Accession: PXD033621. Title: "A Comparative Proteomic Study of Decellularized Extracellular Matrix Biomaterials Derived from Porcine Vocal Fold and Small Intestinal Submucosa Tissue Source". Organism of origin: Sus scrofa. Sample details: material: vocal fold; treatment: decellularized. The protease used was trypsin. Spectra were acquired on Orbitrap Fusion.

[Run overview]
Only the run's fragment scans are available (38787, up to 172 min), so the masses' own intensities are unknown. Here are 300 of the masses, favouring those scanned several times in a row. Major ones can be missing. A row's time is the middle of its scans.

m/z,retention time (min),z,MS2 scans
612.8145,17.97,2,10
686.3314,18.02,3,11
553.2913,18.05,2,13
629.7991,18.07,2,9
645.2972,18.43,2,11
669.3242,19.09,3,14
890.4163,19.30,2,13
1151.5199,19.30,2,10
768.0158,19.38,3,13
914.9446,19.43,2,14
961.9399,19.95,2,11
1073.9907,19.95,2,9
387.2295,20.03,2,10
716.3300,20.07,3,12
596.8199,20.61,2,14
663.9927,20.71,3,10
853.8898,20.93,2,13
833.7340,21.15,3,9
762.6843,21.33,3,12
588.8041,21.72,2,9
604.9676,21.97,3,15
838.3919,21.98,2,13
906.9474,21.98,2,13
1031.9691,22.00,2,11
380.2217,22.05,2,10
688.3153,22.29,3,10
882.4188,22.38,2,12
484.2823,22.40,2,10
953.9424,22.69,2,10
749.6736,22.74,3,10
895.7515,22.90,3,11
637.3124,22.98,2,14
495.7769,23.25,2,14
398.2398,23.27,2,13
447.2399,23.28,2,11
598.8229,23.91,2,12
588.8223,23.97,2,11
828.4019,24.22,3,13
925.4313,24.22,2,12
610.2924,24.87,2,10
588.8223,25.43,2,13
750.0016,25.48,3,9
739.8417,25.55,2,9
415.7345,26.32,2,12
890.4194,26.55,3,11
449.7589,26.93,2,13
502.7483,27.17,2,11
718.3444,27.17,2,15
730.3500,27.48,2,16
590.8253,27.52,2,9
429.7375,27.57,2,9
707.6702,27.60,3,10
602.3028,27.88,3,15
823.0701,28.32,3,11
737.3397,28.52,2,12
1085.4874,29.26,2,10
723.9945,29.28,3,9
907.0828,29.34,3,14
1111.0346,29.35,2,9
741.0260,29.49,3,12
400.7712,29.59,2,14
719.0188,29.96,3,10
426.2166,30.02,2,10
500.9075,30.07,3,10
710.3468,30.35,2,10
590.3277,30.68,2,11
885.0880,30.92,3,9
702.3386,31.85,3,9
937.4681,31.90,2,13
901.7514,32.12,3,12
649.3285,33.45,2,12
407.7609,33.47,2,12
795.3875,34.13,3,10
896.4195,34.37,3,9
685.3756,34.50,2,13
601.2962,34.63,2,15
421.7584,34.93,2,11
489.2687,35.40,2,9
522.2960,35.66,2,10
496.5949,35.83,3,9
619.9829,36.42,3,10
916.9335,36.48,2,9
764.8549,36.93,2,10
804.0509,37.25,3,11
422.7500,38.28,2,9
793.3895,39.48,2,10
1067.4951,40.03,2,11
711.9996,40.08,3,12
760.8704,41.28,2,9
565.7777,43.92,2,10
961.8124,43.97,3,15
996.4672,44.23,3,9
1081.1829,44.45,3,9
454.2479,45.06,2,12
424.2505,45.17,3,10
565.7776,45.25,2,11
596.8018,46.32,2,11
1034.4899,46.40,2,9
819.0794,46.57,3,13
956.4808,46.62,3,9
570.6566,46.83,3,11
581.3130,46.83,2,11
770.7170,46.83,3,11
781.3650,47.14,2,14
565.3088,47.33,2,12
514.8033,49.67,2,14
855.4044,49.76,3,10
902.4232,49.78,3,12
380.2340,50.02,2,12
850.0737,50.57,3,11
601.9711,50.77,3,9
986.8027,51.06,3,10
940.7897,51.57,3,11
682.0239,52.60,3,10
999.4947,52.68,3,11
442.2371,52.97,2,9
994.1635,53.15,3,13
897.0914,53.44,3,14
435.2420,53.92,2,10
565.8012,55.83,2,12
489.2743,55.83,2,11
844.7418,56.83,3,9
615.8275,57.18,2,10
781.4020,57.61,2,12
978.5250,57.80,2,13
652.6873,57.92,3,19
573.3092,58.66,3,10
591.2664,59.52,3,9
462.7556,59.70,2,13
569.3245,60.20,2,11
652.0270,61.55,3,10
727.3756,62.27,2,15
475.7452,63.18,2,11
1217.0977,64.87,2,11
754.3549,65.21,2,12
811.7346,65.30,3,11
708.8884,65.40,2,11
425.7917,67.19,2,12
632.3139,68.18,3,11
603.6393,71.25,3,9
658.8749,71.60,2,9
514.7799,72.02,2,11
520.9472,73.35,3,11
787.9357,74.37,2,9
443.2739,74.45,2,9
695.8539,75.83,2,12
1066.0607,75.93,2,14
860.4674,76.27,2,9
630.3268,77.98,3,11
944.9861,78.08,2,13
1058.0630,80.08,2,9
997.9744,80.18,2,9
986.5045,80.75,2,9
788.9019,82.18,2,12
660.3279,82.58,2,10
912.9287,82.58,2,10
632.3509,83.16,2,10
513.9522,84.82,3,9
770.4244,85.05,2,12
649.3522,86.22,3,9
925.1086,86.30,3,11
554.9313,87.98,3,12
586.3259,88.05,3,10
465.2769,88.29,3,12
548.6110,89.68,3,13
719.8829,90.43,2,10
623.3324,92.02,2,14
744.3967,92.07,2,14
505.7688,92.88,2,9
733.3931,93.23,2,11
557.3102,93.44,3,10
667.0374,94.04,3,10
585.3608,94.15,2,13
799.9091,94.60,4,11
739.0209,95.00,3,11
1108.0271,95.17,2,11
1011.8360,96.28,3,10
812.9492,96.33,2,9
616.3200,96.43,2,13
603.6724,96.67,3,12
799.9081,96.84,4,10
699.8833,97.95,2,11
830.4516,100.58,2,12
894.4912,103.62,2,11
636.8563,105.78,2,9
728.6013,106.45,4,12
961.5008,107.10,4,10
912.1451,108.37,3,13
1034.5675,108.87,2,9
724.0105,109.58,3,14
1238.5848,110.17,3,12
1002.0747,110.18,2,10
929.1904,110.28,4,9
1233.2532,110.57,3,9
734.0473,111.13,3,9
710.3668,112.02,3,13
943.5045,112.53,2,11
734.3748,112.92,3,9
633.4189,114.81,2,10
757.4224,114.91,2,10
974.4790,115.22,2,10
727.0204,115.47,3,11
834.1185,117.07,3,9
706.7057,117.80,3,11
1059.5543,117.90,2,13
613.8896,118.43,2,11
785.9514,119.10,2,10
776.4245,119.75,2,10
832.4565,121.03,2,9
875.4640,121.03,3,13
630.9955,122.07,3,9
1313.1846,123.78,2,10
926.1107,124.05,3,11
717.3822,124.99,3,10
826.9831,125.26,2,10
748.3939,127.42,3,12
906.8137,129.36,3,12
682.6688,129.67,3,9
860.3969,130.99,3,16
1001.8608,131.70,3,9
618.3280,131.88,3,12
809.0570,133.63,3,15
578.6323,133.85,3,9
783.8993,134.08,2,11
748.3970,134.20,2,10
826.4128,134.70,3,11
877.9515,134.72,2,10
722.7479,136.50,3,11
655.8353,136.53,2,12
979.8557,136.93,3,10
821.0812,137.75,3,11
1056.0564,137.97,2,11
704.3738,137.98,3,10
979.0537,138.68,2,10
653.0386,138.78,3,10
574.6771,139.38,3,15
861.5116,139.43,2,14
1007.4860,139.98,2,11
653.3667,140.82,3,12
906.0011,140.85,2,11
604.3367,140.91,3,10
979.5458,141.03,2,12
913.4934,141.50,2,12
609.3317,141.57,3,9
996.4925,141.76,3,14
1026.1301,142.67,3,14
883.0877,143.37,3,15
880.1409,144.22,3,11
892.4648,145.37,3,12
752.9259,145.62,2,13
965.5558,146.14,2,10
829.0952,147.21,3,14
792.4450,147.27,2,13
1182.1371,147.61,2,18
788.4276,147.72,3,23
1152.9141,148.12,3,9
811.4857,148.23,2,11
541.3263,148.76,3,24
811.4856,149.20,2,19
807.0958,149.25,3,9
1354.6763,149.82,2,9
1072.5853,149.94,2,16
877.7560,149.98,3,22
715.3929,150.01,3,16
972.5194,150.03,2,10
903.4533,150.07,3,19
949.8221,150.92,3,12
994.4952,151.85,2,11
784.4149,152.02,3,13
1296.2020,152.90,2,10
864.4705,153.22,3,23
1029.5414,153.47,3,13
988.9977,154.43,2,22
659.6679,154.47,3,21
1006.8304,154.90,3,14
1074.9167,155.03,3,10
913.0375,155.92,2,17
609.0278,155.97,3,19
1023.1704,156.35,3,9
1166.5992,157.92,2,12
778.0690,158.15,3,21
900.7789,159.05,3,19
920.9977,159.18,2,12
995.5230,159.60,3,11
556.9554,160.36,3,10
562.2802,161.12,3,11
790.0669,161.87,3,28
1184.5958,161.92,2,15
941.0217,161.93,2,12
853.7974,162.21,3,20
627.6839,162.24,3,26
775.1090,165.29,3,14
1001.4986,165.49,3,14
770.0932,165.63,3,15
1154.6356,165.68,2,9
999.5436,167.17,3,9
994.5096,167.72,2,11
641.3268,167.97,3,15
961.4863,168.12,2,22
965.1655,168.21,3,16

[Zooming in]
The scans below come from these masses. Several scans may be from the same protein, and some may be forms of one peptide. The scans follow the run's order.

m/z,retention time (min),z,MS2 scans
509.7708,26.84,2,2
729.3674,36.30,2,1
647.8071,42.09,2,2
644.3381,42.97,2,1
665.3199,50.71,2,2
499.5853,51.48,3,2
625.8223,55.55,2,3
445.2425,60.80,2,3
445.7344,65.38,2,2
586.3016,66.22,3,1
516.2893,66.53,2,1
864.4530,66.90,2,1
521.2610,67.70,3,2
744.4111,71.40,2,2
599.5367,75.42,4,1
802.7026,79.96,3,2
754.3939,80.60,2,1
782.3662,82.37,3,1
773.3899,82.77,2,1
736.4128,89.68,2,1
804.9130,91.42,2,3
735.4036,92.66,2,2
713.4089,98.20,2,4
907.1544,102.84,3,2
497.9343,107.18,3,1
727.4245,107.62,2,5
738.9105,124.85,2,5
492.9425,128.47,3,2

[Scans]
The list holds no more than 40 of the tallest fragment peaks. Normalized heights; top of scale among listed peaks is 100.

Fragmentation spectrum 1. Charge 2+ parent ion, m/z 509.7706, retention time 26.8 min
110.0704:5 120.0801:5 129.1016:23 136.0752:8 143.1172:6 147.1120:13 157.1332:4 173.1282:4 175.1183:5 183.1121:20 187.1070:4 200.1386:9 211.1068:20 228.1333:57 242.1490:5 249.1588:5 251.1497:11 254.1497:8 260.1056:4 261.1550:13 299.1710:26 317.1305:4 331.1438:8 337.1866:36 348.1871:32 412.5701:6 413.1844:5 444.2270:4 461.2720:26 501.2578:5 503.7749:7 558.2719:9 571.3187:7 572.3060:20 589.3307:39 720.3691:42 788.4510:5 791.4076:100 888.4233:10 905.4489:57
Leading candidate: INAMQISNK (confidence 99%)
Assignments:
y1-H2O+: 129.10
y1+: 147.11
a2+: 200.14
b2-NH3+: 211.11
b2+: 228.13
internal-QI: 242.15
internal-MQ: 260.11
y2+: 261.16
b3+: 299.17
internal-AMQ: 331.14
y3+: 348.19
b4-NH3+: 413.18
y8-H2O++: 444.23
y4+: 461.27
p-NH3++: 501.26
b5+: 558.27
y5-H2O+: 571.32
y5-NH3+: 572.31
y5+: 589.33
y6+: 720.37
y7+: 791.41
y8-NH3+: 888.42
y8+: 905.45

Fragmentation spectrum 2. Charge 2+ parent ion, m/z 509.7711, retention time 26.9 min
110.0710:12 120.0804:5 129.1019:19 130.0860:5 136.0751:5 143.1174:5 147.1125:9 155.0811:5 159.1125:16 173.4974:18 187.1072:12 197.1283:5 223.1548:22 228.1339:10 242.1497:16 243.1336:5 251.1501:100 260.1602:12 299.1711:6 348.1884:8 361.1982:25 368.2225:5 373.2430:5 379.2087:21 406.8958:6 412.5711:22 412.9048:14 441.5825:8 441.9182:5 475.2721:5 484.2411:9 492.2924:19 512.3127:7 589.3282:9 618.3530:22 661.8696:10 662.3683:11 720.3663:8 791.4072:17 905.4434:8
Same precursor as scan 1 and at about the same time. The peaks in common include scan 1's b2+, b3+, y1+, y3+, y5+, y6+, y7+ and y8+.
Leading candidate: INAMQISNK (confidence 90%)
Assignments:
y1-H2O+: 129.10
y1-NH3+: 130.09
y1+: 147.11
b2+: 228.13
b3+: 299.17
y3+: 348.19
y5+: 589.33
y6+: 720.37
y7+: 791.41
y8+: 905.44

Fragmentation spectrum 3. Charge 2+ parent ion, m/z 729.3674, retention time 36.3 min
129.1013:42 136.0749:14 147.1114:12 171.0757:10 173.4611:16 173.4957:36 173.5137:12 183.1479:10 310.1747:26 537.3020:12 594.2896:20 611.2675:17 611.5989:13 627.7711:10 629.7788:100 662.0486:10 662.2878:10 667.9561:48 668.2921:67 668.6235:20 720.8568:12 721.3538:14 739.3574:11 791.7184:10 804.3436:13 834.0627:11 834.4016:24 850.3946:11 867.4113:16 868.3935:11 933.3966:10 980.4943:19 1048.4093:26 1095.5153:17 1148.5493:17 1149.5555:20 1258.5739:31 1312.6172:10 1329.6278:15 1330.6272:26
Leading candidate: KAYDLQSDNLYK (confidence 99%)
Assignments:
y1-H2O+: 129.10
imm. Y: 136.07
y1+: 147.11
y2+: 310.17
y4+: 537.30
p-NH3++: 720.86
y6-H2O+: 721.35
y6+: 739.36
y7-NH3+: 850.39
y7+: 867.41
y8+: 980.49
y9+: 1095.52
b10+: 1148.55
b10+ iso1: 1149.56
y10+: 1258.57
y11-NH3+: 1312.62
y11+: 1329.63

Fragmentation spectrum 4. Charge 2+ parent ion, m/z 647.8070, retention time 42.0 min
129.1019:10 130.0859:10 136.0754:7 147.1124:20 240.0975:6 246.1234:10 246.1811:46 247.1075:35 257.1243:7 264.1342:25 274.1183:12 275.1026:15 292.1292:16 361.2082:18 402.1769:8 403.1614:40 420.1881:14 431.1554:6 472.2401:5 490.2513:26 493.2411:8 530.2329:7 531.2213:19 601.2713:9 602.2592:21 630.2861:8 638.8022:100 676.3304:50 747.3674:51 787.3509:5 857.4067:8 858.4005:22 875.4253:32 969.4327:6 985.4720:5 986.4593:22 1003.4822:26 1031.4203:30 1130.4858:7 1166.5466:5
Leading candidate: QYQQAWEDVK (confidence 99%)
Assignments:
y1-H2O+: 129.10
y1-NH3+: 130.09
imm. Y: 136.08
y1+: 147.11
y2+: 246.18
internal-QQ: 257.12
a2+: 264.13
b2-H2O+: 274.12
b2-NH3+: 275.10
b2+: 292.13
y3+: 361.21
b3-H2O+: 402.18
b3-NH3+: 403.16
b3+: 420.19
internal-WED: 431.16
y4-H2O+: 472.24
y4+: 490.25
y8-H2O++: 493.24
b4-H2O+: 530.23
b4-NH3+: 531.22
b5-H2O+: 601.27
b5-NH3+: 602.26
p-H2O++: 638.80
y5+: 676.33
y6+: 747.37
b6-H2O+: 787.35
y7-NH3+: 858.40
y7+: 875.43
y8-H2O+: 985.47
y8-NH3+: 986.46
y8+: 1003.48
b8-H2O+: 1031.42
b9-H2O+: 1130.49
y9+: 1166.55

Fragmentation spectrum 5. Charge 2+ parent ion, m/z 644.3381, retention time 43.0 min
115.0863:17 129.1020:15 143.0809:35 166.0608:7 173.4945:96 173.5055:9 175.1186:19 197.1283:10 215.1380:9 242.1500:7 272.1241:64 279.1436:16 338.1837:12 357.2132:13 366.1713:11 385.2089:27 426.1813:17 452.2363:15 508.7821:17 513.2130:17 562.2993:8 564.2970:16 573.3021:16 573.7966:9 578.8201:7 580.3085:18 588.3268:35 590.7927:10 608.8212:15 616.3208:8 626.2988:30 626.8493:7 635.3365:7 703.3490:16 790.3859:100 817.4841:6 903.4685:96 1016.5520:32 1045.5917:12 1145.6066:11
Leading candidate: AAEILSDHIYR (confidence 99%)
Assignments:
a2+: 115.09
b2+: 143.08
y1+: 175.12
b3+: 272.12
y2+: 338.18
a4+: 357.21
b4+: 385.21
y7++: 452.24
y8++: 508.78
y9-H2O++: 564.30
y9++: 573.30
y4+: 588.33
y10++: 608.82
p-H2O++: 635.34
y5+: 703.35
y6+: 790.39
y7+: 903.47
y8+: 1016.55
y9+: 1145.61

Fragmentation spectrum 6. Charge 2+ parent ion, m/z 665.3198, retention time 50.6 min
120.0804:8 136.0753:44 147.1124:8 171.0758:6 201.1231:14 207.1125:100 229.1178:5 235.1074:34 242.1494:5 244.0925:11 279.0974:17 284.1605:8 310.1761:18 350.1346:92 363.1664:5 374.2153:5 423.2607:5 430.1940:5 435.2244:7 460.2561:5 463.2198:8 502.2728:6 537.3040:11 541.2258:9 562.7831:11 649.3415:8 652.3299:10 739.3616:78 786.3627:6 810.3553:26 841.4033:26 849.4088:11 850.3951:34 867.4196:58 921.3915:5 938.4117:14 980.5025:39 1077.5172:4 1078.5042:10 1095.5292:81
Leading candidate: AYDLQSDNLYK (confidence 50%); or AYDLQSDNIYK (confidence 50%)
These differ only by I and L, which have the same mass.
Assignments (first sequence):
imm. Y: 136.08
y1+: 147.11
internal-DL-CO: 201.12
a2+: 207.11
internal-DL: 229.12
b2+: 235.11
internal-LQ: 242.15
internal-YD: 279.10
y2+: 310.18
b3+: 350.13
y3+: 423.26
internal-SDNL: 430.19
a4+: 435.22
b4+: 463.22
y4+: 537.30
y5+: 652.33
y6+: 739.36
y7-H2O+: 849.41
y7-NH3+: 850.40
y7+: 867.42
y8+: 980.50
y9-H2O+: 1077.52
y9-NH3+: 1078.50
y9+: 1095.53

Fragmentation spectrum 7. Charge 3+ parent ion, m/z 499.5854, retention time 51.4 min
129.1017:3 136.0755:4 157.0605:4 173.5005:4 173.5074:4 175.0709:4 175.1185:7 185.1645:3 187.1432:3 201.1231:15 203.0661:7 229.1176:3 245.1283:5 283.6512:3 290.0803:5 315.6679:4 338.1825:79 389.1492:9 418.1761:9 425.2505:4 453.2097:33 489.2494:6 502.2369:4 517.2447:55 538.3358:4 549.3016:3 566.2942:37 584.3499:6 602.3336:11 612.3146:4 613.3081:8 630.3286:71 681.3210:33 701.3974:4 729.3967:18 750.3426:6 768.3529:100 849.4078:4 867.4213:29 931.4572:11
Leading candidate: KC[Carboxymethyl]QVLVSDIDYR (confidence 99%)
Assignments:
imm. Y: 136.08
internal-SD-CO: 175.07
y1+: 175.12
internal-DI-CO: 201.12
internal-SD: 203.07
internal-DI: 229.12
y4++: 283.65
internal-C[Carboxymethyl]Q: 290.08
b5++: 315.67
y2+: 338.18
internal-C[Carboxymethyl]QV: 389.15
b3+: 418.18
y3+: 453.21
a4+: 489.25
internal-C[Carboxymethyl]QVL: 502.24
b4+: 517.24
y4+: 566.29
a5+: 602.33
b5-H2O+: 612.31
b5-NH3+: 613.31
b5+: 630.33
y5+: 681.32
a6+: 701.40
b6+: 729.40
y6-H2O+: 750.34
y6+: 768.35
y7-H2O+: 849.41
y7+: 867.42
b8+: 931.46

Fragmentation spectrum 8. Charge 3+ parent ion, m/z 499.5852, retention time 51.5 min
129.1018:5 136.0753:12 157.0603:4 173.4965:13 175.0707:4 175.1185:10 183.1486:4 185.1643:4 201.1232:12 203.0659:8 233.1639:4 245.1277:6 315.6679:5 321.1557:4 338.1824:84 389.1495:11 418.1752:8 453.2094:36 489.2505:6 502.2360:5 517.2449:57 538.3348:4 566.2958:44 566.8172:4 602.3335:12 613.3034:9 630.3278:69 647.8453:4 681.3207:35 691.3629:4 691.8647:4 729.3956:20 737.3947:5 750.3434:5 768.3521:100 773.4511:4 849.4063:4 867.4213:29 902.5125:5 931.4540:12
The same precursor as scan 7 and at about the same time. The peaks in common include scan 7's b8+, y1+, y2+, y3+, y4+, y5+, y6+ and y7+.
Leading candidate: KC[Carboxymethyl]QVLVSDIDYR (confidence 99%)
Assignments:
imm. Y: 136.08
internal-SD-CO: 175.07
y1+: 175.12
internal-SD: 203.07
b5++: 315.67
y2-NH3+: 321.16
y2+: 338.18
internal-C[Carboxymethyl]QV: 389.15
b3+: 418.18
y3+: 453.21
a4+: 489.25
internal-C[Carboxymethyl]QVL: 502.24
b4+: 517.24
y4+: 566.30
a5+: 602.33
b5-NH3+: 613.30
b5+: 630.33
y5+: 681.32
b6+: 729.40
y6-H2O+: 750.34
y6+: 768.35
y7-H2O+: 849.41
y7+: 867.42
b8+: 931.45

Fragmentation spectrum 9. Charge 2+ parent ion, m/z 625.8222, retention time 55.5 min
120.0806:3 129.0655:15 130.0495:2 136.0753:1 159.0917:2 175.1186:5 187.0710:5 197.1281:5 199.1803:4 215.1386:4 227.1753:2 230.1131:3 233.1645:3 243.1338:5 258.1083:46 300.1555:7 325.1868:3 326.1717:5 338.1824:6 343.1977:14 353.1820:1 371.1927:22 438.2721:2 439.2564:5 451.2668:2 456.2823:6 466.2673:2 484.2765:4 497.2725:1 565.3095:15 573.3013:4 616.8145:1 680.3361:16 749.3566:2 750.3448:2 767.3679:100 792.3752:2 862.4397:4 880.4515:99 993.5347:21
Leading candidate: AGEILSDNIYR (confidence 99%)
Assignments:
b2+: 129.07
imm. Y: 136.08
y1+: 175.12
internal-GE: 187.07
internal-IL-CO: 199.18
internal-EI-CO: 215.14
internal-IL: 227.18
a3+: 230.11
internal-EI: 243.13
b3+: 258.11
internal-GEI: 300.16
y2+: 338.18
a4+: 343.20
b4-H2O+: 353.18
b4+: 371.19
y3+: 451.27
a5+: 456.28
b5-H2O+: 466.27
b5+: 484.28
y8++: 497.27
y4+: 565.31
p-H2O++: 616.81
y5+: 680.34
y6-H2O+: 749.36
y6-NH3+: 750.34
y6+: 767.37
y7-H2O+: 862.44
y7+: 880.45
y8+: 993.53

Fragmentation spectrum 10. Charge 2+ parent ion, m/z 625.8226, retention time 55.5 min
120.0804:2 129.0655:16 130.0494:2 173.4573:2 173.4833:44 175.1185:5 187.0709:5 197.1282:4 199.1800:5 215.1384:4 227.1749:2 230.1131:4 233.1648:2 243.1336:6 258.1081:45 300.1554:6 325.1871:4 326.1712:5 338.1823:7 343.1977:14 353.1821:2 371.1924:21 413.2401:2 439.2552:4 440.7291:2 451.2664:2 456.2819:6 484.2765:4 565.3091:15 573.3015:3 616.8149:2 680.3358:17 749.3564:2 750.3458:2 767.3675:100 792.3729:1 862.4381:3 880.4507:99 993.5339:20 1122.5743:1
The same precursor as scan 9 and at about the same time. Recurring here: that scan's y1+, y2+, y3+, y4+, y5+, y6+, y7+ and y8+.
Leading candidate: AGEILSDNIYR (confidence 99%)
Assignments:
b2+: 129.07
y1+: 175.12
internal-GE: 187.07
internal-IL-CO: 199.18
internal-EI-CO: 215.14
internal-IL: 227.17
a3+: 230.11
internal-EI: 243.13
b3+: 258.11
internal-GEI: 300.16
y2+: 338.18
a4+: 343.20
b4-H2O+: 353.18
b4+: 371.19
internal-GEIL: 413.24
y7++: 440.73
y3+: 451.27
a5+: 456.28
b5+: 484.28
y4+: 565.31
p-H2O++: 616.81
y5+: 680.34
y6-H2O+: 749.36
y6-NH3+: 750.35
y6+: 767.37
y7-H2O+: 862.44
y7+: 880.45
y8+: 993.53
y9+: 1122.57

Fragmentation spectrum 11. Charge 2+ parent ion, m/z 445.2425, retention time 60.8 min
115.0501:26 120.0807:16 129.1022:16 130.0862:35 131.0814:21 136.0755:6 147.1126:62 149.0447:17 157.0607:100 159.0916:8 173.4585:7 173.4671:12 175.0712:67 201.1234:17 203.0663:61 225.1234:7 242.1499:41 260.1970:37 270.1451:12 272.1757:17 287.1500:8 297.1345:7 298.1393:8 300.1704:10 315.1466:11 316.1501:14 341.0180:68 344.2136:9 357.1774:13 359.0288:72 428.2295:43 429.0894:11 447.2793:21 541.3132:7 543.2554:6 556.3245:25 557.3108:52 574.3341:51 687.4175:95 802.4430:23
Leading candidate: SDLQWLK (confidence 99%)
Assignments:
y1-H2O+: 129.10
y1-NH3+: 130.09
y1+: 147.11
imm. W: 159.09
a2+: 175.07
b2+: 203.07
internal-LQ: 242.15
y2+: 260.20
internal-WL-CO: 272.18
internal-QW-CO: 287.15
b3-H2O+: 298.14
internal-WL: 300.17
internal-QW: 315.15
b3+: 316.15
y5++: 344.21
internal-DLQ: 357.18
internal-LQW: 428.23
internal-LQWL: 541.31
internal-DLQW: 543.26
y4-H2O+: 556.32
y4-NH3+: 557.31
y4+: 574.33
y5+: 687.42
y6+: 802.44

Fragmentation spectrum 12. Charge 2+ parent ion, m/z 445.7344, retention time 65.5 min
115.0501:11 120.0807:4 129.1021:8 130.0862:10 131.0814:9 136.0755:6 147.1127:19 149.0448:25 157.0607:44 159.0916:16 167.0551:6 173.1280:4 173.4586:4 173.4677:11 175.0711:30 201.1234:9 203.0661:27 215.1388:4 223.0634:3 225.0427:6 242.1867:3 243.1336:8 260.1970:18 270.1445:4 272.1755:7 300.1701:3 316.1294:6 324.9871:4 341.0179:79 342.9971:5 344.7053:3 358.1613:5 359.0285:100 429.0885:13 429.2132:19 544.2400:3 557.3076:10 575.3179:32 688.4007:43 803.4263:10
Leading candidate: SDLEWLK (confidence 98%)
Assignments:
y1-H2O+: 129.10
y1-NH3+: 130.09
y1+: 147.11
imm. W: 159.09
a2+: 175.07
b2+: 203.07
y2-H2O+: 242.19
y2+: 260.20
y5++: 344.71
internal-DLE: 358.16
internal-LEW: 429.21
internal-DLEW: 544.24
y4-H2O+: 557.31
y4+: 575.32
y5+: 688.40
y6+: 803.43

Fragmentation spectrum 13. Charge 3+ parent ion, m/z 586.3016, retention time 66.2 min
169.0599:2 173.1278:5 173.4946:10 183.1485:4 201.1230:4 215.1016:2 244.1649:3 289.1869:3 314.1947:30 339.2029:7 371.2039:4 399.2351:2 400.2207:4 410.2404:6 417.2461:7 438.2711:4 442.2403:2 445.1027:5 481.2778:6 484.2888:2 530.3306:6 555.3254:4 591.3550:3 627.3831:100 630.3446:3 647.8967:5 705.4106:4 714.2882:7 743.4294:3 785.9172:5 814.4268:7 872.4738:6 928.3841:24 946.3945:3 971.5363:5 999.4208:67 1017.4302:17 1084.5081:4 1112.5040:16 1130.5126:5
Leading candidate: EGC[Carboxymethyl]DLRVDAIPIQAAK (confidence 99%)
Assignments:
b2-H2O+: 169.06
y2-NH3+: 201.12
internal-VD: 215.10
y3+: 289.19
y6++: 314.19
internal-PIQ: 339.20
internal-RVD: 371.20
y4-H2O+: 399.24
y4-NH3+: 400.22
internal-PIQA: 410.24
y4+: 417.25
internal-RVDA: 442.24
b4-H2O+: 445.10
internal-PIQAA: 481.28
internal-DLRV: 484.29
y5+: 530.33
y11++: 591.36
y6+: 627.38
y12++: 647.90
y13++: 705.41
b6-H2O+: 714.29
y14++: 785.92
y15++: 814.43
b8-H2O+: 928.38
b8+: 946.39
b9-H2O+: 999.42
b9+: 1017.43
b10-H2O+: 1112.50
b10+: 1130.51

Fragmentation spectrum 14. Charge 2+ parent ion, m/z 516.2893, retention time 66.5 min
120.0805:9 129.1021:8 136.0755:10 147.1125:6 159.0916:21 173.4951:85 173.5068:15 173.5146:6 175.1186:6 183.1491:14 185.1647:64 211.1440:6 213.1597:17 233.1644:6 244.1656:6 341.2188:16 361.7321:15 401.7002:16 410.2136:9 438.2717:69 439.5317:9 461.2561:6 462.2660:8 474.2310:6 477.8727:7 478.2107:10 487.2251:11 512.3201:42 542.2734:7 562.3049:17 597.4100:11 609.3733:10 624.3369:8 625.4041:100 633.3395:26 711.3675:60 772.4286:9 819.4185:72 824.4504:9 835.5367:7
Leading candidate: LVWAANVMK (confidence 99%)
Assignments:
y1-H2O+: 129.10
y1+: 147.11
imm. W: 159.09
a2+: 185.16
b2+: 213.16
y7-NH3++: 401.70
y7++: 410.21
y5+: 562.30
y6+: 633.34
y7+: 819.42
Looks chimeric with: LRLEIPISGEPPPK, charge 3, m/z 515.97; its peaks: y2+ 244.17, y3+ 341.22, y4+ 438.27, b4+ 512.32, y6+ 624.34, b5+ 625.40, y7+ 711.37, y8+ 824.45, b7+ 835.54

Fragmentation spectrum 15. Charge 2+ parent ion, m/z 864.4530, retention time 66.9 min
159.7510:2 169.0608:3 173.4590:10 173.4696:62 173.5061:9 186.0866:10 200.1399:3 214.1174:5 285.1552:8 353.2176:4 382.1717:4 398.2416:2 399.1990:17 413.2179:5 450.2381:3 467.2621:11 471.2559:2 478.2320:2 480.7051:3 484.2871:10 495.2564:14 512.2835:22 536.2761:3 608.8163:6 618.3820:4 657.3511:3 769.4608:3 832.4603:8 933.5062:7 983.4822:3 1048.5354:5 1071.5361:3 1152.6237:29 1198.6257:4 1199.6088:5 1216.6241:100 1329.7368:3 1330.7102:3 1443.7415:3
Leading candidate: ANVNIPADTPLM[Oxidation]LQSK (confidence 90%)
Assignments:
b2-NH3+: 169.06
b2+: 186.09
internal-NV: 214.12
b3+: 285.16
b4-NH3+: 382.17
b4+: 399.20
y8++: 467.26
a5+: 484.29
b5-NH3+: 495.26
b5+: 512.28
y11++: 608.82
y7+: 832.46
y8+: 933.51
y9+: 1048.54
y11-CH4SO+: 1152.62
y11-NH3+: 1199.61
y11+: 1216.62
y13+: 1443.74

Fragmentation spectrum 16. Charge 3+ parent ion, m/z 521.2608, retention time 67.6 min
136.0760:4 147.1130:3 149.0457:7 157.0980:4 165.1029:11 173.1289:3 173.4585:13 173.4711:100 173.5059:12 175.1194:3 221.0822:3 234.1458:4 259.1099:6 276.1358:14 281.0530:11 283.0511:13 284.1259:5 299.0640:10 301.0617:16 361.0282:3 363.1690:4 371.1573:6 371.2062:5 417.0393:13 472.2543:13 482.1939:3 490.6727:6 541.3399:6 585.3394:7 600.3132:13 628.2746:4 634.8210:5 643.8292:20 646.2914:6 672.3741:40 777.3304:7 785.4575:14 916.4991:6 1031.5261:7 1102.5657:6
Leading candidate: FQSPADMLSITHSK (confidence 99%)
Assignments:
y1+: 147.11
y2+: 234.15
b2-NH3+: 259.11
b2+: 276.14
internal-PAD: 284.13
b3+: 363.17
internal-SPAD: 371.16
y3+: 371.21
y4+: 472.25
y5+: 585.34
y11++: 600.31
b6-H2O+: 628.27
y12-H2O++: 634.82
y12++: 643.83
b6+: 646.29
y6+: 672.37
b7+: 777.33
y7+: 785.46
y8+: 916.50
y9+: 1031.53
y10+: 1102.57

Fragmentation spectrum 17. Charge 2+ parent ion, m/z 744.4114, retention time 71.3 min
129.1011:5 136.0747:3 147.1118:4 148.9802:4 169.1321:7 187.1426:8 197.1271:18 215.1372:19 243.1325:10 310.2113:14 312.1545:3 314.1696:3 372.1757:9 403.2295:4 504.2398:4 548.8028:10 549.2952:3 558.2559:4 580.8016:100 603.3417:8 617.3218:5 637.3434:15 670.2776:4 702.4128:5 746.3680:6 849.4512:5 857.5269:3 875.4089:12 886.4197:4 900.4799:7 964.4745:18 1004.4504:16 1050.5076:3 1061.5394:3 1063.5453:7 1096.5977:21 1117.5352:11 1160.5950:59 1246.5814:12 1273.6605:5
Leading candidate: ITIPVDM[Oxidation]VSINAAK (confidence 99%)
Assignments:
y1-H2O+: 129.10
y1+: 147.11
a2+: 187.14
b2-H2O+: 197.13
b2+: 215.14
b3-H2O+: 310.21
internal-PVD: 312.15
y4+: 403.23
y11-CH4SO++: 548.80
internal-PVDM[Oxidation]V: 558.26
y11++: 580.80
y6+: 603.34
y12++: 637.34
y7+: 702.41
y8+: 849.45
y9-CH4SO+: 900.48
y9+: 964.47
y10+: 1063.55
y11-CH4SO+: 1096.60
y11+: 1160.60
Looks chimeric with: IEELEEEIEAER, charge 2, m/z 744.86; its peaks: b2+ 243.13, b3+ 372.18, y4+ 504.24, y5+ 617.32, y6+ 746.37, y7+ 875.41, y8+ 1004.45, y9+ 1117.54, y10+ 1246.58

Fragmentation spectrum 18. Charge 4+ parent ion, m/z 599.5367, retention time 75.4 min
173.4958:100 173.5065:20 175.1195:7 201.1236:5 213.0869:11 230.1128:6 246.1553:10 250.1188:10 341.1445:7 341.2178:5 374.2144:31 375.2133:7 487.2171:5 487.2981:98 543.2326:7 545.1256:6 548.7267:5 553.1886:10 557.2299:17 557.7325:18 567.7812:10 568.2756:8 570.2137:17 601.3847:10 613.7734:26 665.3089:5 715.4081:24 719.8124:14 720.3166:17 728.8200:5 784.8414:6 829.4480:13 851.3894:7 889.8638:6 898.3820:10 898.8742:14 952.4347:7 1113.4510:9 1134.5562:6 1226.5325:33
Leading candidate: NYLHHWTC[Carboxymethyl]LPDQNDIIQAR (confidence 99%)
Assignments:
y1+: 175.12
internal-PD: 213.09
y2+: 246.16
a2+: 250.12
internal-PDQ: 341.14
y3+: 374.21
y4+: 487.30
b8++: 557.23
b8++ iso1: 557.73
internal-PDQND: 570.21
b9++: 613.77
b5+: 665.31
y6+: 715.41
b11++: 719.81
b11++ iso1: 720.32
y7+: 829.45
b6+: 851.39
b14-NH3++: 889.86
b14++: 898.38
b7+: 952.43
b8+: 1113.45
b9+: 1226.53

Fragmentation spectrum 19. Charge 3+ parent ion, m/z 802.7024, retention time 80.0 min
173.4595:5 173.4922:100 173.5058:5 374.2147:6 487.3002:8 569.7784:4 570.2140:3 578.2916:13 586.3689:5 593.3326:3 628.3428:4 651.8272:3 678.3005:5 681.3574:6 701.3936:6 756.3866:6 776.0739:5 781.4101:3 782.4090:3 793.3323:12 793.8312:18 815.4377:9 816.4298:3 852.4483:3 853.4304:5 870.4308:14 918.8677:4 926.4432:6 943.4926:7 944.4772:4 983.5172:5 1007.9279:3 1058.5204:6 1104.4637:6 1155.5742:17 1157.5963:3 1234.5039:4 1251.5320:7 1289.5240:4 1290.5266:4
Leading candidate: QYLHQWSC[Carboxymethyl]FPDQNDVIQAR (confidence 99%)
Assignments:
y3+: 374.21
y4+: 487.30
y10-NH3++: 569.78
internal-PDQND: 570.21
y10++: 578.29
y5+: 586.37
y11++: 651.83
y6+: 701.39
y7+: 815.44
y8+: 943.49
y9+: 1058.52
b8+: 1104.46
y10+: 1155.57
b9-NH3+: 1234.50
b9+: 1251.53

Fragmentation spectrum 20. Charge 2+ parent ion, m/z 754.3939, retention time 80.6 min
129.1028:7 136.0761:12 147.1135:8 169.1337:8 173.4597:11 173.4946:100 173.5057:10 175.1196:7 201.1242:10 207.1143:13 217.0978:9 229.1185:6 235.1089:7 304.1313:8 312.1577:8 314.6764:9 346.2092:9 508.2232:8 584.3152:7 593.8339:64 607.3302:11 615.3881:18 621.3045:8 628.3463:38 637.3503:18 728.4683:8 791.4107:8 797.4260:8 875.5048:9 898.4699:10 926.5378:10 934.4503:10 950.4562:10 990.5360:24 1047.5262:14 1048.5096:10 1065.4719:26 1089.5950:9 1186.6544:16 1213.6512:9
Leading candidate: FSSPVDM[Oxidation]LGLVQAK (confidence 99%)
Assignments:
y1-H2O+: 129.10
y1+: 147.11
y2-NH3+: 201.12
a2+: 207.11
b2-H2O+: 217.10
b2+: 235.11
b3-H2O+: 304.13
internal-PVD: 312.16
y3+: 346.21
y11++: 593.83
y6+: 615.39
y12-H2O++: 628.35
y12++: 637.35
y7+: 728.47
y8+: 875.50
y9-CH4SO+: 926.54
y9+: 990.54
y10+: 1089.60
y11+: 1186.65

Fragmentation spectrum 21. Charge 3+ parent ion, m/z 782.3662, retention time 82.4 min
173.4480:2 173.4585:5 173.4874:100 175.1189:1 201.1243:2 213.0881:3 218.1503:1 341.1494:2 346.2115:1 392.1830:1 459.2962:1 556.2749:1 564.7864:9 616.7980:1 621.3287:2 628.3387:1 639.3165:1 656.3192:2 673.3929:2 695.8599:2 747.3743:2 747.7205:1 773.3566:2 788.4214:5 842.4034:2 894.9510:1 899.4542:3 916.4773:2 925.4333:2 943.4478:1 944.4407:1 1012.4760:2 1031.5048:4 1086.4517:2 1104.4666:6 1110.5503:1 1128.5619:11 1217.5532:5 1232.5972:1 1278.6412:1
Leading candidate: NYLHQWTC[Carboxymethyl]LPDQN[Deamidated]DVIQAK (confidence 98%)
Assignments:
y2-NH3+: 201.12
y2+: 218.15
internal-PDQ: 341.15
y3+: 346.21
y4+: 459.30
y10-NH3++: 556.27
y10++: 564.79
y11++: 621.33
b5+: 656.32
y6+: 673.39
y7+: 788.42
b6+: 842.40
y8-NH3+: 899.45
y8+: 916.48
b7-H2O+: 925.43
b7+: 943.45
y9+: 1031.50
b8-H2O+: 1086.45
b8+: 1104.47
y10-H2O+: 1110.55
y10+: 1128.56
b9+: 1217.55

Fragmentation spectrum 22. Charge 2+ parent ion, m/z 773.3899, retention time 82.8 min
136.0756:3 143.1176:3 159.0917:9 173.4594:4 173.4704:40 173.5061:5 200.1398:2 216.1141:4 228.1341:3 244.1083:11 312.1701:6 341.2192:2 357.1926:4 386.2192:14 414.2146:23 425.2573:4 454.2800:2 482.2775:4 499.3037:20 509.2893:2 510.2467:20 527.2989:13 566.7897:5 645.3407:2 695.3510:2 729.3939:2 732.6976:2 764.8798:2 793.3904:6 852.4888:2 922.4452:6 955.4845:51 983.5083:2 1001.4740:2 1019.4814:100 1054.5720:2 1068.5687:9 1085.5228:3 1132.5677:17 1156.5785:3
Leading candidate: GIGWLPEGSVEVM[Oxidation]R (confidence 90%)
Assignments:
a2+: 143.12
imm. W: 159.09
a3+: 200.14
internal-GW-CO: 216.11
b3+: 228.13
internal-GW: 244.11
internal-IGW: 357.19
a4+: 386.22
b4+: 414.21
a5+: 499.30
b5-H2O+: 509.29
y9++: 510.25
b5+: 527.30
y10++: 566.79
y7-CH4SO+: 729.39
p-NH3++: 764.88
y7+: 793.39
y9-CH4SO+: 955.48
y9-H2O+: 1001.47
y9+: 1019.48
y10-CH4SO+: 1068.57
y10+: 1132.57

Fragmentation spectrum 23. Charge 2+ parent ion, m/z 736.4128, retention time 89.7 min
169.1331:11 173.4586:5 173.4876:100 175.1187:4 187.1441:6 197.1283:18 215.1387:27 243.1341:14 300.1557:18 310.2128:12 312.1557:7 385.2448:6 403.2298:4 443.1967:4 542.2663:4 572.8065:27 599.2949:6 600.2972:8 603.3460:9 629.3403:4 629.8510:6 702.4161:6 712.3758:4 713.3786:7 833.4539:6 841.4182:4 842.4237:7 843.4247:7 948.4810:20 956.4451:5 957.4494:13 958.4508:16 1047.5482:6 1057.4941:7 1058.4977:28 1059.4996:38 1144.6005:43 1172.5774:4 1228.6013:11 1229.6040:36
Against scan 17, the neutral mass is about 16.00 Da lighter. Shared peaks include scan 17's b2+, y4+, y6+ and y7+. Moved by the same mass, divided by the ion's charge: that scan's y8+ to 833.45, y9+ to 948.48, y10+ to 1047.55, y11+ to 1144.60, y11++ to 572.81.
Leading candidate: ITIPVDMVSINAAK (confidence 99%)
Assignments:
a2+: 187.14
b2-H2O+: 197.13
b2+: 215.14
b3-H2O+: 310.21
internal-PVD: 312.16
y4+: 403.23
internal-PVDM: 443.20
internal-PVDMV: 542.27
y11++: 572.81
y6+: 603.35
y12++: 629.34
y7+: 702.42
y8+: 833.45
y9+: 948.48
y10+: 1047.55
y11+: 1144.60
Looks chimeric with: LEGLTDEINFYR, charge 2, m/z 735.37; its peaks: y1+ 175.12, b2+ 243.13, b3+ 300.16, y4+ 599.29, y5+ 712.38, y6+ 841.42, y7+ 956.45, y8+ 1057.49

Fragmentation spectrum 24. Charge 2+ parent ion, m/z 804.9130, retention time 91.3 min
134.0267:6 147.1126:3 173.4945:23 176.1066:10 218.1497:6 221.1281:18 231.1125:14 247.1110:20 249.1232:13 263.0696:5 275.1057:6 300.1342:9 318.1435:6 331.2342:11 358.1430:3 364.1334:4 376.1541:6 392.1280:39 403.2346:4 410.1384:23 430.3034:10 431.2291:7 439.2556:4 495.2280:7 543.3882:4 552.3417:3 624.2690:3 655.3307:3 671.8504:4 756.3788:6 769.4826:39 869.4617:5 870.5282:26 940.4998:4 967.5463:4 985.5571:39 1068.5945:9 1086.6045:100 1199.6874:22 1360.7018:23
Leading candidate: FTC[Carboxymethyl]ITDTPEIVLAK (confidence 99%)
Assignments:
y1+: 147.11
y2+: 218.15
a2+: 221.13
b2-H2O+: 231.11
internal-C[Carboxymethyl]I-CO: 247.11
b2+: 249.12
internal-TC[Carboxymethyl]: 263.07
internal-C[Carboxymethyl]I: 275.11
y3+: 331.23
internal-TC[Carboxymethyl]I-H2O: 358.14
internal-TC[Carboxymethyl]I: 376.15
b3-H2O+: 392.13
b3+: 410.14
y4+: 430.30
internal-PEIV: 439.26
y5+: 543.39
internal-PEIVL: 552.34
b5+: 624.27
y12-H2O++: 671.85
y7+: 769.48
y8+: 870.53
y9-H2O+: 967.55
y9+: 985.56
y10-H2O+: 1068.59
y10+: 1086.60
y11+: 1199.69
y12+: 1360.70

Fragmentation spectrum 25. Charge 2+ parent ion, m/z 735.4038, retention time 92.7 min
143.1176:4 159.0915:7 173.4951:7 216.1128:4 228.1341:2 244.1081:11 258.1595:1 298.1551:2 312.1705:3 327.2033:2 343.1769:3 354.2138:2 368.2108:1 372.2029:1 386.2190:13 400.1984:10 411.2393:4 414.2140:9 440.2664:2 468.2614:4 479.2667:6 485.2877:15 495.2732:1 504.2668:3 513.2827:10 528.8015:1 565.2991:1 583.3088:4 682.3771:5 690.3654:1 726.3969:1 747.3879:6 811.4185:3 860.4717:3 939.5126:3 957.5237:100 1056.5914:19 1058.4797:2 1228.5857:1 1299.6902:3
Leading candidate: GIGWVPLGSVEVEK (confidence 95%)
Assignments:
a2+: 143.12
imm. W: 159.09
internal-GW-CO: 216.11
b3+: 228.13
internal-GW: 244.11
internal-GWV: 343.18
a4+: 386.22
b4+: 414.21
y9++: 479.27
a5+: 485.29
b5-H2O+: 495.27
y4+: 504.27
b5+: 513.28
y10++: 528.80
internal-PLGSVE: 583.31
y6+: 690.37
p-H2O++: 726.40
y7+: 747.39
y8+: 860.47
y9-H2O+: 939.51
y9+: 957.52
y10+: 1056.59
y12+: 1299.69

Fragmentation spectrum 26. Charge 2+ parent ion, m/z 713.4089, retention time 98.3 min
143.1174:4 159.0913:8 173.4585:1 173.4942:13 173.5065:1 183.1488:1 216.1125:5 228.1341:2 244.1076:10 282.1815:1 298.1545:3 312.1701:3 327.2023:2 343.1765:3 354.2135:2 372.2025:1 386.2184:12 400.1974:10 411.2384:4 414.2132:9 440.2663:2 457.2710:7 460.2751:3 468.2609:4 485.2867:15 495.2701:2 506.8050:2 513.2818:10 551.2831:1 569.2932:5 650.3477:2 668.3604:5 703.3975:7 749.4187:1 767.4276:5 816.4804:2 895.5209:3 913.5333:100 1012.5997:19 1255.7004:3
Leading candidate: GIGWVPIGSVDVVK (confidence 99%)
Assignments:
a2+: 143.12
imm. W: 159.09
internal-GW-CO: 216.11
b3+: 228.13
internal-GW: 244.11
internal-GWV: 343.18
a4+: 386.22
b4+: 414.21
y9++: 457.27
y4+: 460.28
a5+: 485.29
b5-H2O+: 495.27
y10++: 506.81
b5+: 513.28
internal-PIGSVD: 569.29
y7+: 703.40
y8+: 816.48
y9-H2O+: 895.52
y9+: 913.53
y10+: 1012.60
y12+: 1255.70

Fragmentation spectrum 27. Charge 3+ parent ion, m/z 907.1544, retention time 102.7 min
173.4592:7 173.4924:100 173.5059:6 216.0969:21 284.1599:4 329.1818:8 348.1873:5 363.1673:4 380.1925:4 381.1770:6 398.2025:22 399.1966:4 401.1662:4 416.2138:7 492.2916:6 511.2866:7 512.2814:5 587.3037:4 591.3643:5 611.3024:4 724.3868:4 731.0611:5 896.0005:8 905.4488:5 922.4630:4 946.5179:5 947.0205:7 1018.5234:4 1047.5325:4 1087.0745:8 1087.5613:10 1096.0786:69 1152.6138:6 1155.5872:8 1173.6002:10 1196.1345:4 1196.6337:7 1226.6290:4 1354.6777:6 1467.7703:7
Leading candidate: TNISLPSDTPLILQAHINAMQISNK (confidence 99%)
Assignments:
b2+: 216.10
b3+: 329.18
y3+: 348.19
b4-H2O+: 398.20
internal-PSDT: 401.17
b4+: 416.21
b5-H2O+: 511.29
internal-PSDTPL: 611.30
y16++: 896.00
y8+: 905.45
y17++: 946.52
y17++ iso1: 947.02
y9+: 1018.52
y20-H2O++: 1087.07
y20-NH3++: 1087.56
y20++: 1096.08
y21++: 1152.61
y10+: 1155.59
y22++: 1196.13
y22++ iso1: 1196.63
y11+: 1226.63
y12+: 1354.68
y13+: 1467.77

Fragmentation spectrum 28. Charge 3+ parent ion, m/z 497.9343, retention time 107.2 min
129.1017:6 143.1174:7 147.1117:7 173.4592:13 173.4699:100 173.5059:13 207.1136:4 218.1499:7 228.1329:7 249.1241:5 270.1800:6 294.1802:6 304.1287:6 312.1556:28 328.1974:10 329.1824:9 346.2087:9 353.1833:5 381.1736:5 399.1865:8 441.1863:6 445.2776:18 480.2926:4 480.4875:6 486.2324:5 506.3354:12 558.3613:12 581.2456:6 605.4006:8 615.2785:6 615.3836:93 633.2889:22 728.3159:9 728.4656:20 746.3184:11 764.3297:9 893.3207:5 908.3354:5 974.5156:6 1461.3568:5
Compared with scan 20, the neutral mass is about 15.99 Da lighter. Recurring here: that scan's y1+, y3+, y6+ and y7+.
Leading candidate: FSSPVDMLGLVQAK (confidence 99%)
Assignments:
y1-H2O+: 129.10
y1+: 147.11
a2+: 207.11
y2+: 218.15
internal-VQ: 228.13
internal-GLV: 270.18
b3-H2O+: 304.13
internal-PVD: 312.16
y3-H2O+: 328.20
y3-NH3+: 329.18
y3+: 346.21
internal-SPVD: 399.19
y4+: 445.28
y5+: 558.36
b6-H2O+: 615.28
y6+: 615.38
b6+: 633.29
y7+: 728.47
b7-H2O+: 746.32
b7+: 764.33

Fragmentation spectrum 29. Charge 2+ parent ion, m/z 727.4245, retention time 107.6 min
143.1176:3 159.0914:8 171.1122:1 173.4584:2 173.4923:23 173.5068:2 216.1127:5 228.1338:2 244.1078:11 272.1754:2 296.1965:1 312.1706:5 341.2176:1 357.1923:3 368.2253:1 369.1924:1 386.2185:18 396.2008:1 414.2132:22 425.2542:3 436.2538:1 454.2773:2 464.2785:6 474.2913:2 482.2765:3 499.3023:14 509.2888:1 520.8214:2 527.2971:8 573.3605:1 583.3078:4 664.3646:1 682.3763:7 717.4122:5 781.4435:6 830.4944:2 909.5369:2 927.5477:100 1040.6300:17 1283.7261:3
Leading candidate: GIGWIPLGSVEVVK (confidence 99%)
Assignments:
a2+: 143.12
imm. W: 159.09
b2+: 171.11
internal-GW-CO: 216.11
b3+: 228.13
internal-GW: 244.11
internal-IGW: 357.19
a4+: 386.22
b4-H2O+: 396.20
b4+: 414.21
y9++: 464.28
y4+: 474.29
a5+: 499.30
b5-H2O+: 509.29
y10++: 520.82
b5+: 527.30
y5+: 573.36
internal-PLGSVE: 583.31
y7+: 717.41
y8+: 830.49
y9-H2O+: 909.54
y9+: 927.55
y10+: 1040.63
y12+: 1283.73

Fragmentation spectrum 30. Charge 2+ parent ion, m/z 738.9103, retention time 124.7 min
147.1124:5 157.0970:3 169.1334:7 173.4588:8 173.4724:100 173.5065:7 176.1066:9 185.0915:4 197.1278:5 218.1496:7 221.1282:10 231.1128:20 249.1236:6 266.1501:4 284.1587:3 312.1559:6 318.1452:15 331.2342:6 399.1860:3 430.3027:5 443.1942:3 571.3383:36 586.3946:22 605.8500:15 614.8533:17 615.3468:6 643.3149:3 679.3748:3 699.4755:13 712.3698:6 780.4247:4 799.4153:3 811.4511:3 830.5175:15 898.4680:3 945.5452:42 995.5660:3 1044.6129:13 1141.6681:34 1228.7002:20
Leading candidate: FTSPVDMLGVVLAK (confidence 99%)
Assignments:
y1+: 147.11
internal-GV: 157.10
internal-PV-CO: 169.13
internal-SP: 185.09
internal-PV: 197.13
y2+: 218.15
a2+: 221.13
b2-H2O+: 231.11
b2+: 249.12
internal-SPV-H2O: 266.15
internal-SPV: 284.16
internal-PVD: 312.16
b3-H2O+: 318.15
y3+: 331.23
internal-SPVD: 399.19
y4+: 430.30
internal-PVDM: 443.19
y11++: 571.34
y6+: 586.39
y12-H2O++: 605.85
y12++: 614.85
y7+: 699.48
y8+: 830.52
y9+: 945.55
y10+: 1044.61
y11+: 1141.67
y12+: 1228.70

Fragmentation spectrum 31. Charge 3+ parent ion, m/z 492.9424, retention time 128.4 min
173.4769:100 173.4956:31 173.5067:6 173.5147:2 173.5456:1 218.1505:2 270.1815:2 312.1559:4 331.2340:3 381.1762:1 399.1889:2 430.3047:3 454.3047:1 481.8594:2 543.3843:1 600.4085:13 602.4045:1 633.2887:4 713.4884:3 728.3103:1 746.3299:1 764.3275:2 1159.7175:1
Leading candidate: FSSPVDMLGIVLAK (confidence 99%)
Assignments:
y2+: 218.15
y3+: 331.23
y4+: 430.30
y5+: 543.38
y6+: 600.41
b6+: 633.29
y7+: 713.49
b7+: 764.33

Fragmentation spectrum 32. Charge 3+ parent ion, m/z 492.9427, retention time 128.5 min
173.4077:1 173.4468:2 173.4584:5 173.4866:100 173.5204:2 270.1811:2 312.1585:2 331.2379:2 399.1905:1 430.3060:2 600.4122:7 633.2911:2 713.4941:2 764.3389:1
The same precursor as scan 31 and at about the same time. The peaks in common include scan 31's b6+, b7+, y3+, y4+, y6+ and y7+.
Leading candidate: FSSPVDMLGIVLAK (confidence 90%)
Assignments:
y3+: 331.24
y4+: 430.31
y6+: 600.41
b6+: 633.29
y7+: 713.49
b7+: 764.34

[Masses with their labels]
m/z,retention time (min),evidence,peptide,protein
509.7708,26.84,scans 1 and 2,INAMQISNK,Nebulin isoform 3 (A0A481BBQ7)
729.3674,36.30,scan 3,KAYDLQSDNLYK,Nebulin isoform 3 (A0A481BBQ7)
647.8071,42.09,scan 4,QYQQAWEDVK,Nebulin isoform 3 (A0A481BBQ7)
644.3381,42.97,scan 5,AAEILSDHIYR,Nebulin isoform 3 (A0A481BBQ7)
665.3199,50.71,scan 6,AYDLQSDNLYK (I or L uncertain),Nebulin isoform 3 (A0A481BBQ7)
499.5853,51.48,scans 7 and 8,KC[Carboxymethyl]QVLVSDIDYR,Nebulin isoform 3 (A0A481BBQ7)
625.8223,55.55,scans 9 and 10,AGEILSDNIYR,Nebulin isoform 3 (A0A481BBQ7)
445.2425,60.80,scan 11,SDLQWLK,Nebulin isoform 3 (A0A481BBQ7)
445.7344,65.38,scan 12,SDLEWLK,Nebulin isoform 3 (A0A481BBQ7)
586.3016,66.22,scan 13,EGC[Carboxymethyl]DLRVDAIPIQAAK,Nebulin isoform 3 (A0A481BBQ7)
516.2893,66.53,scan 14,LVWAANVMK,Nebulin isoform 3 (A0A481BBQ7)
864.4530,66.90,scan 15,ANVNIPADTPLM[Oxidation]LQSK,Nebulin isoform 3 (A0A481BBQ7)
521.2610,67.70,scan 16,FQSPADMLSITHSK,Nebulin isoform 3 (A0A481BBQ7)
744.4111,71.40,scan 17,ITIPVDM[Oxidation]VSINAAK,Nebulin isoform 3 (A0A481BBQ7)
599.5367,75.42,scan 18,NYLHHWTC[Carboxymethyl]LPDQNDIIQAR,Nebulin isoform 3 (A0A481BBQ7)
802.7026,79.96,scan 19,QYLHQWSC[Carboxymethyl]FPDQNDVIQAR,Nebulin isoform 3 (A0A481BBQ7)
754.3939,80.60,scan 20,FSSPVDM[Oxidation]LGLVQAK,Nebulin isoform 3 (A0A481BBQ7)
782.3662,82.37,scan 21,NYLHQWTC[Carboxymethyl]LPDQN[Deamidated]DVIQAK,Nebulin isoform 3 (A0A481BBQ7)
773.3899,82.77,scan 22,GIGWLPEGSVEVM[Oxidation]R,Nebulin isoform 3 (A0A481BBQ7)
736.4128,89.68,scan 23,ITIPVDMVSINAAK,Nebulin isoform 3 (A0A481BBQ7)
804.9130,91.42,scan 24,FTC[Carboxymethyl]ITDTPEIVLAK,Nebulin isoform 3 (A0A481BBQ7)
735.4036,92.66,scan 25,GIGWVPLGSVEVEK,Nebulin isoform 3 (A0A481BBQ7)
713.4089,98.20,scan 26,GIGWVPIGSVDVVK,Nebulin isoform 3 (A0A481BBQ7)
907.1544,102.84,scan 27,TNISLPSDTPLILQAHINAMQISNK,Nebulin isoform 3 (A0A481BBQ7)
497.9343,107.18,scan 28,FSSPVDMLGLVQAK,Nebulin isoform 3 (A0A481BBQ7)
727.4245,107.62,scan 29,GIGWIPLGSVEVVK,Nebulin isoform 3 (A0A481BBQ7)
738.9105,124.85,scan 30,FTSPVDMLGVVLAK,Nebulin isoform 3 (A0A481BBQ7)
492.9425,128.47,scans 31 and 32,FSSPVDMLGIVLAK,Nebulin isoform 3 (A0A481BBQ7)

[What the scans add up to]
- Scans 1, 2, 3, 4, 5, 6, 7, 8, 9, 10, 11, 12, 13, 14, 15, 16, 17, 18, 19, 20, 21, 22, 23, 24, 25, 26, 27, 28, 29, 30, 31 and 32: 26 peptides of Nebulin isoform 3 (A0A481BBQ7). These scans cover residues 2328-2341, 2354-2372, 2571-2584, 2617-2648, 2652-2662, 2814-2827, 2859-2870, 2878-2891, 2895-2905, 2982-2997, 3121-3134, 3156-3169, 3326-3344, 3432-3456, 3557-3568, 3600-3620, 3675-3690, 3700-3709, 3760-3768, 3786-3799, 3812-3830 and 4028-4041 of its 6704 residues.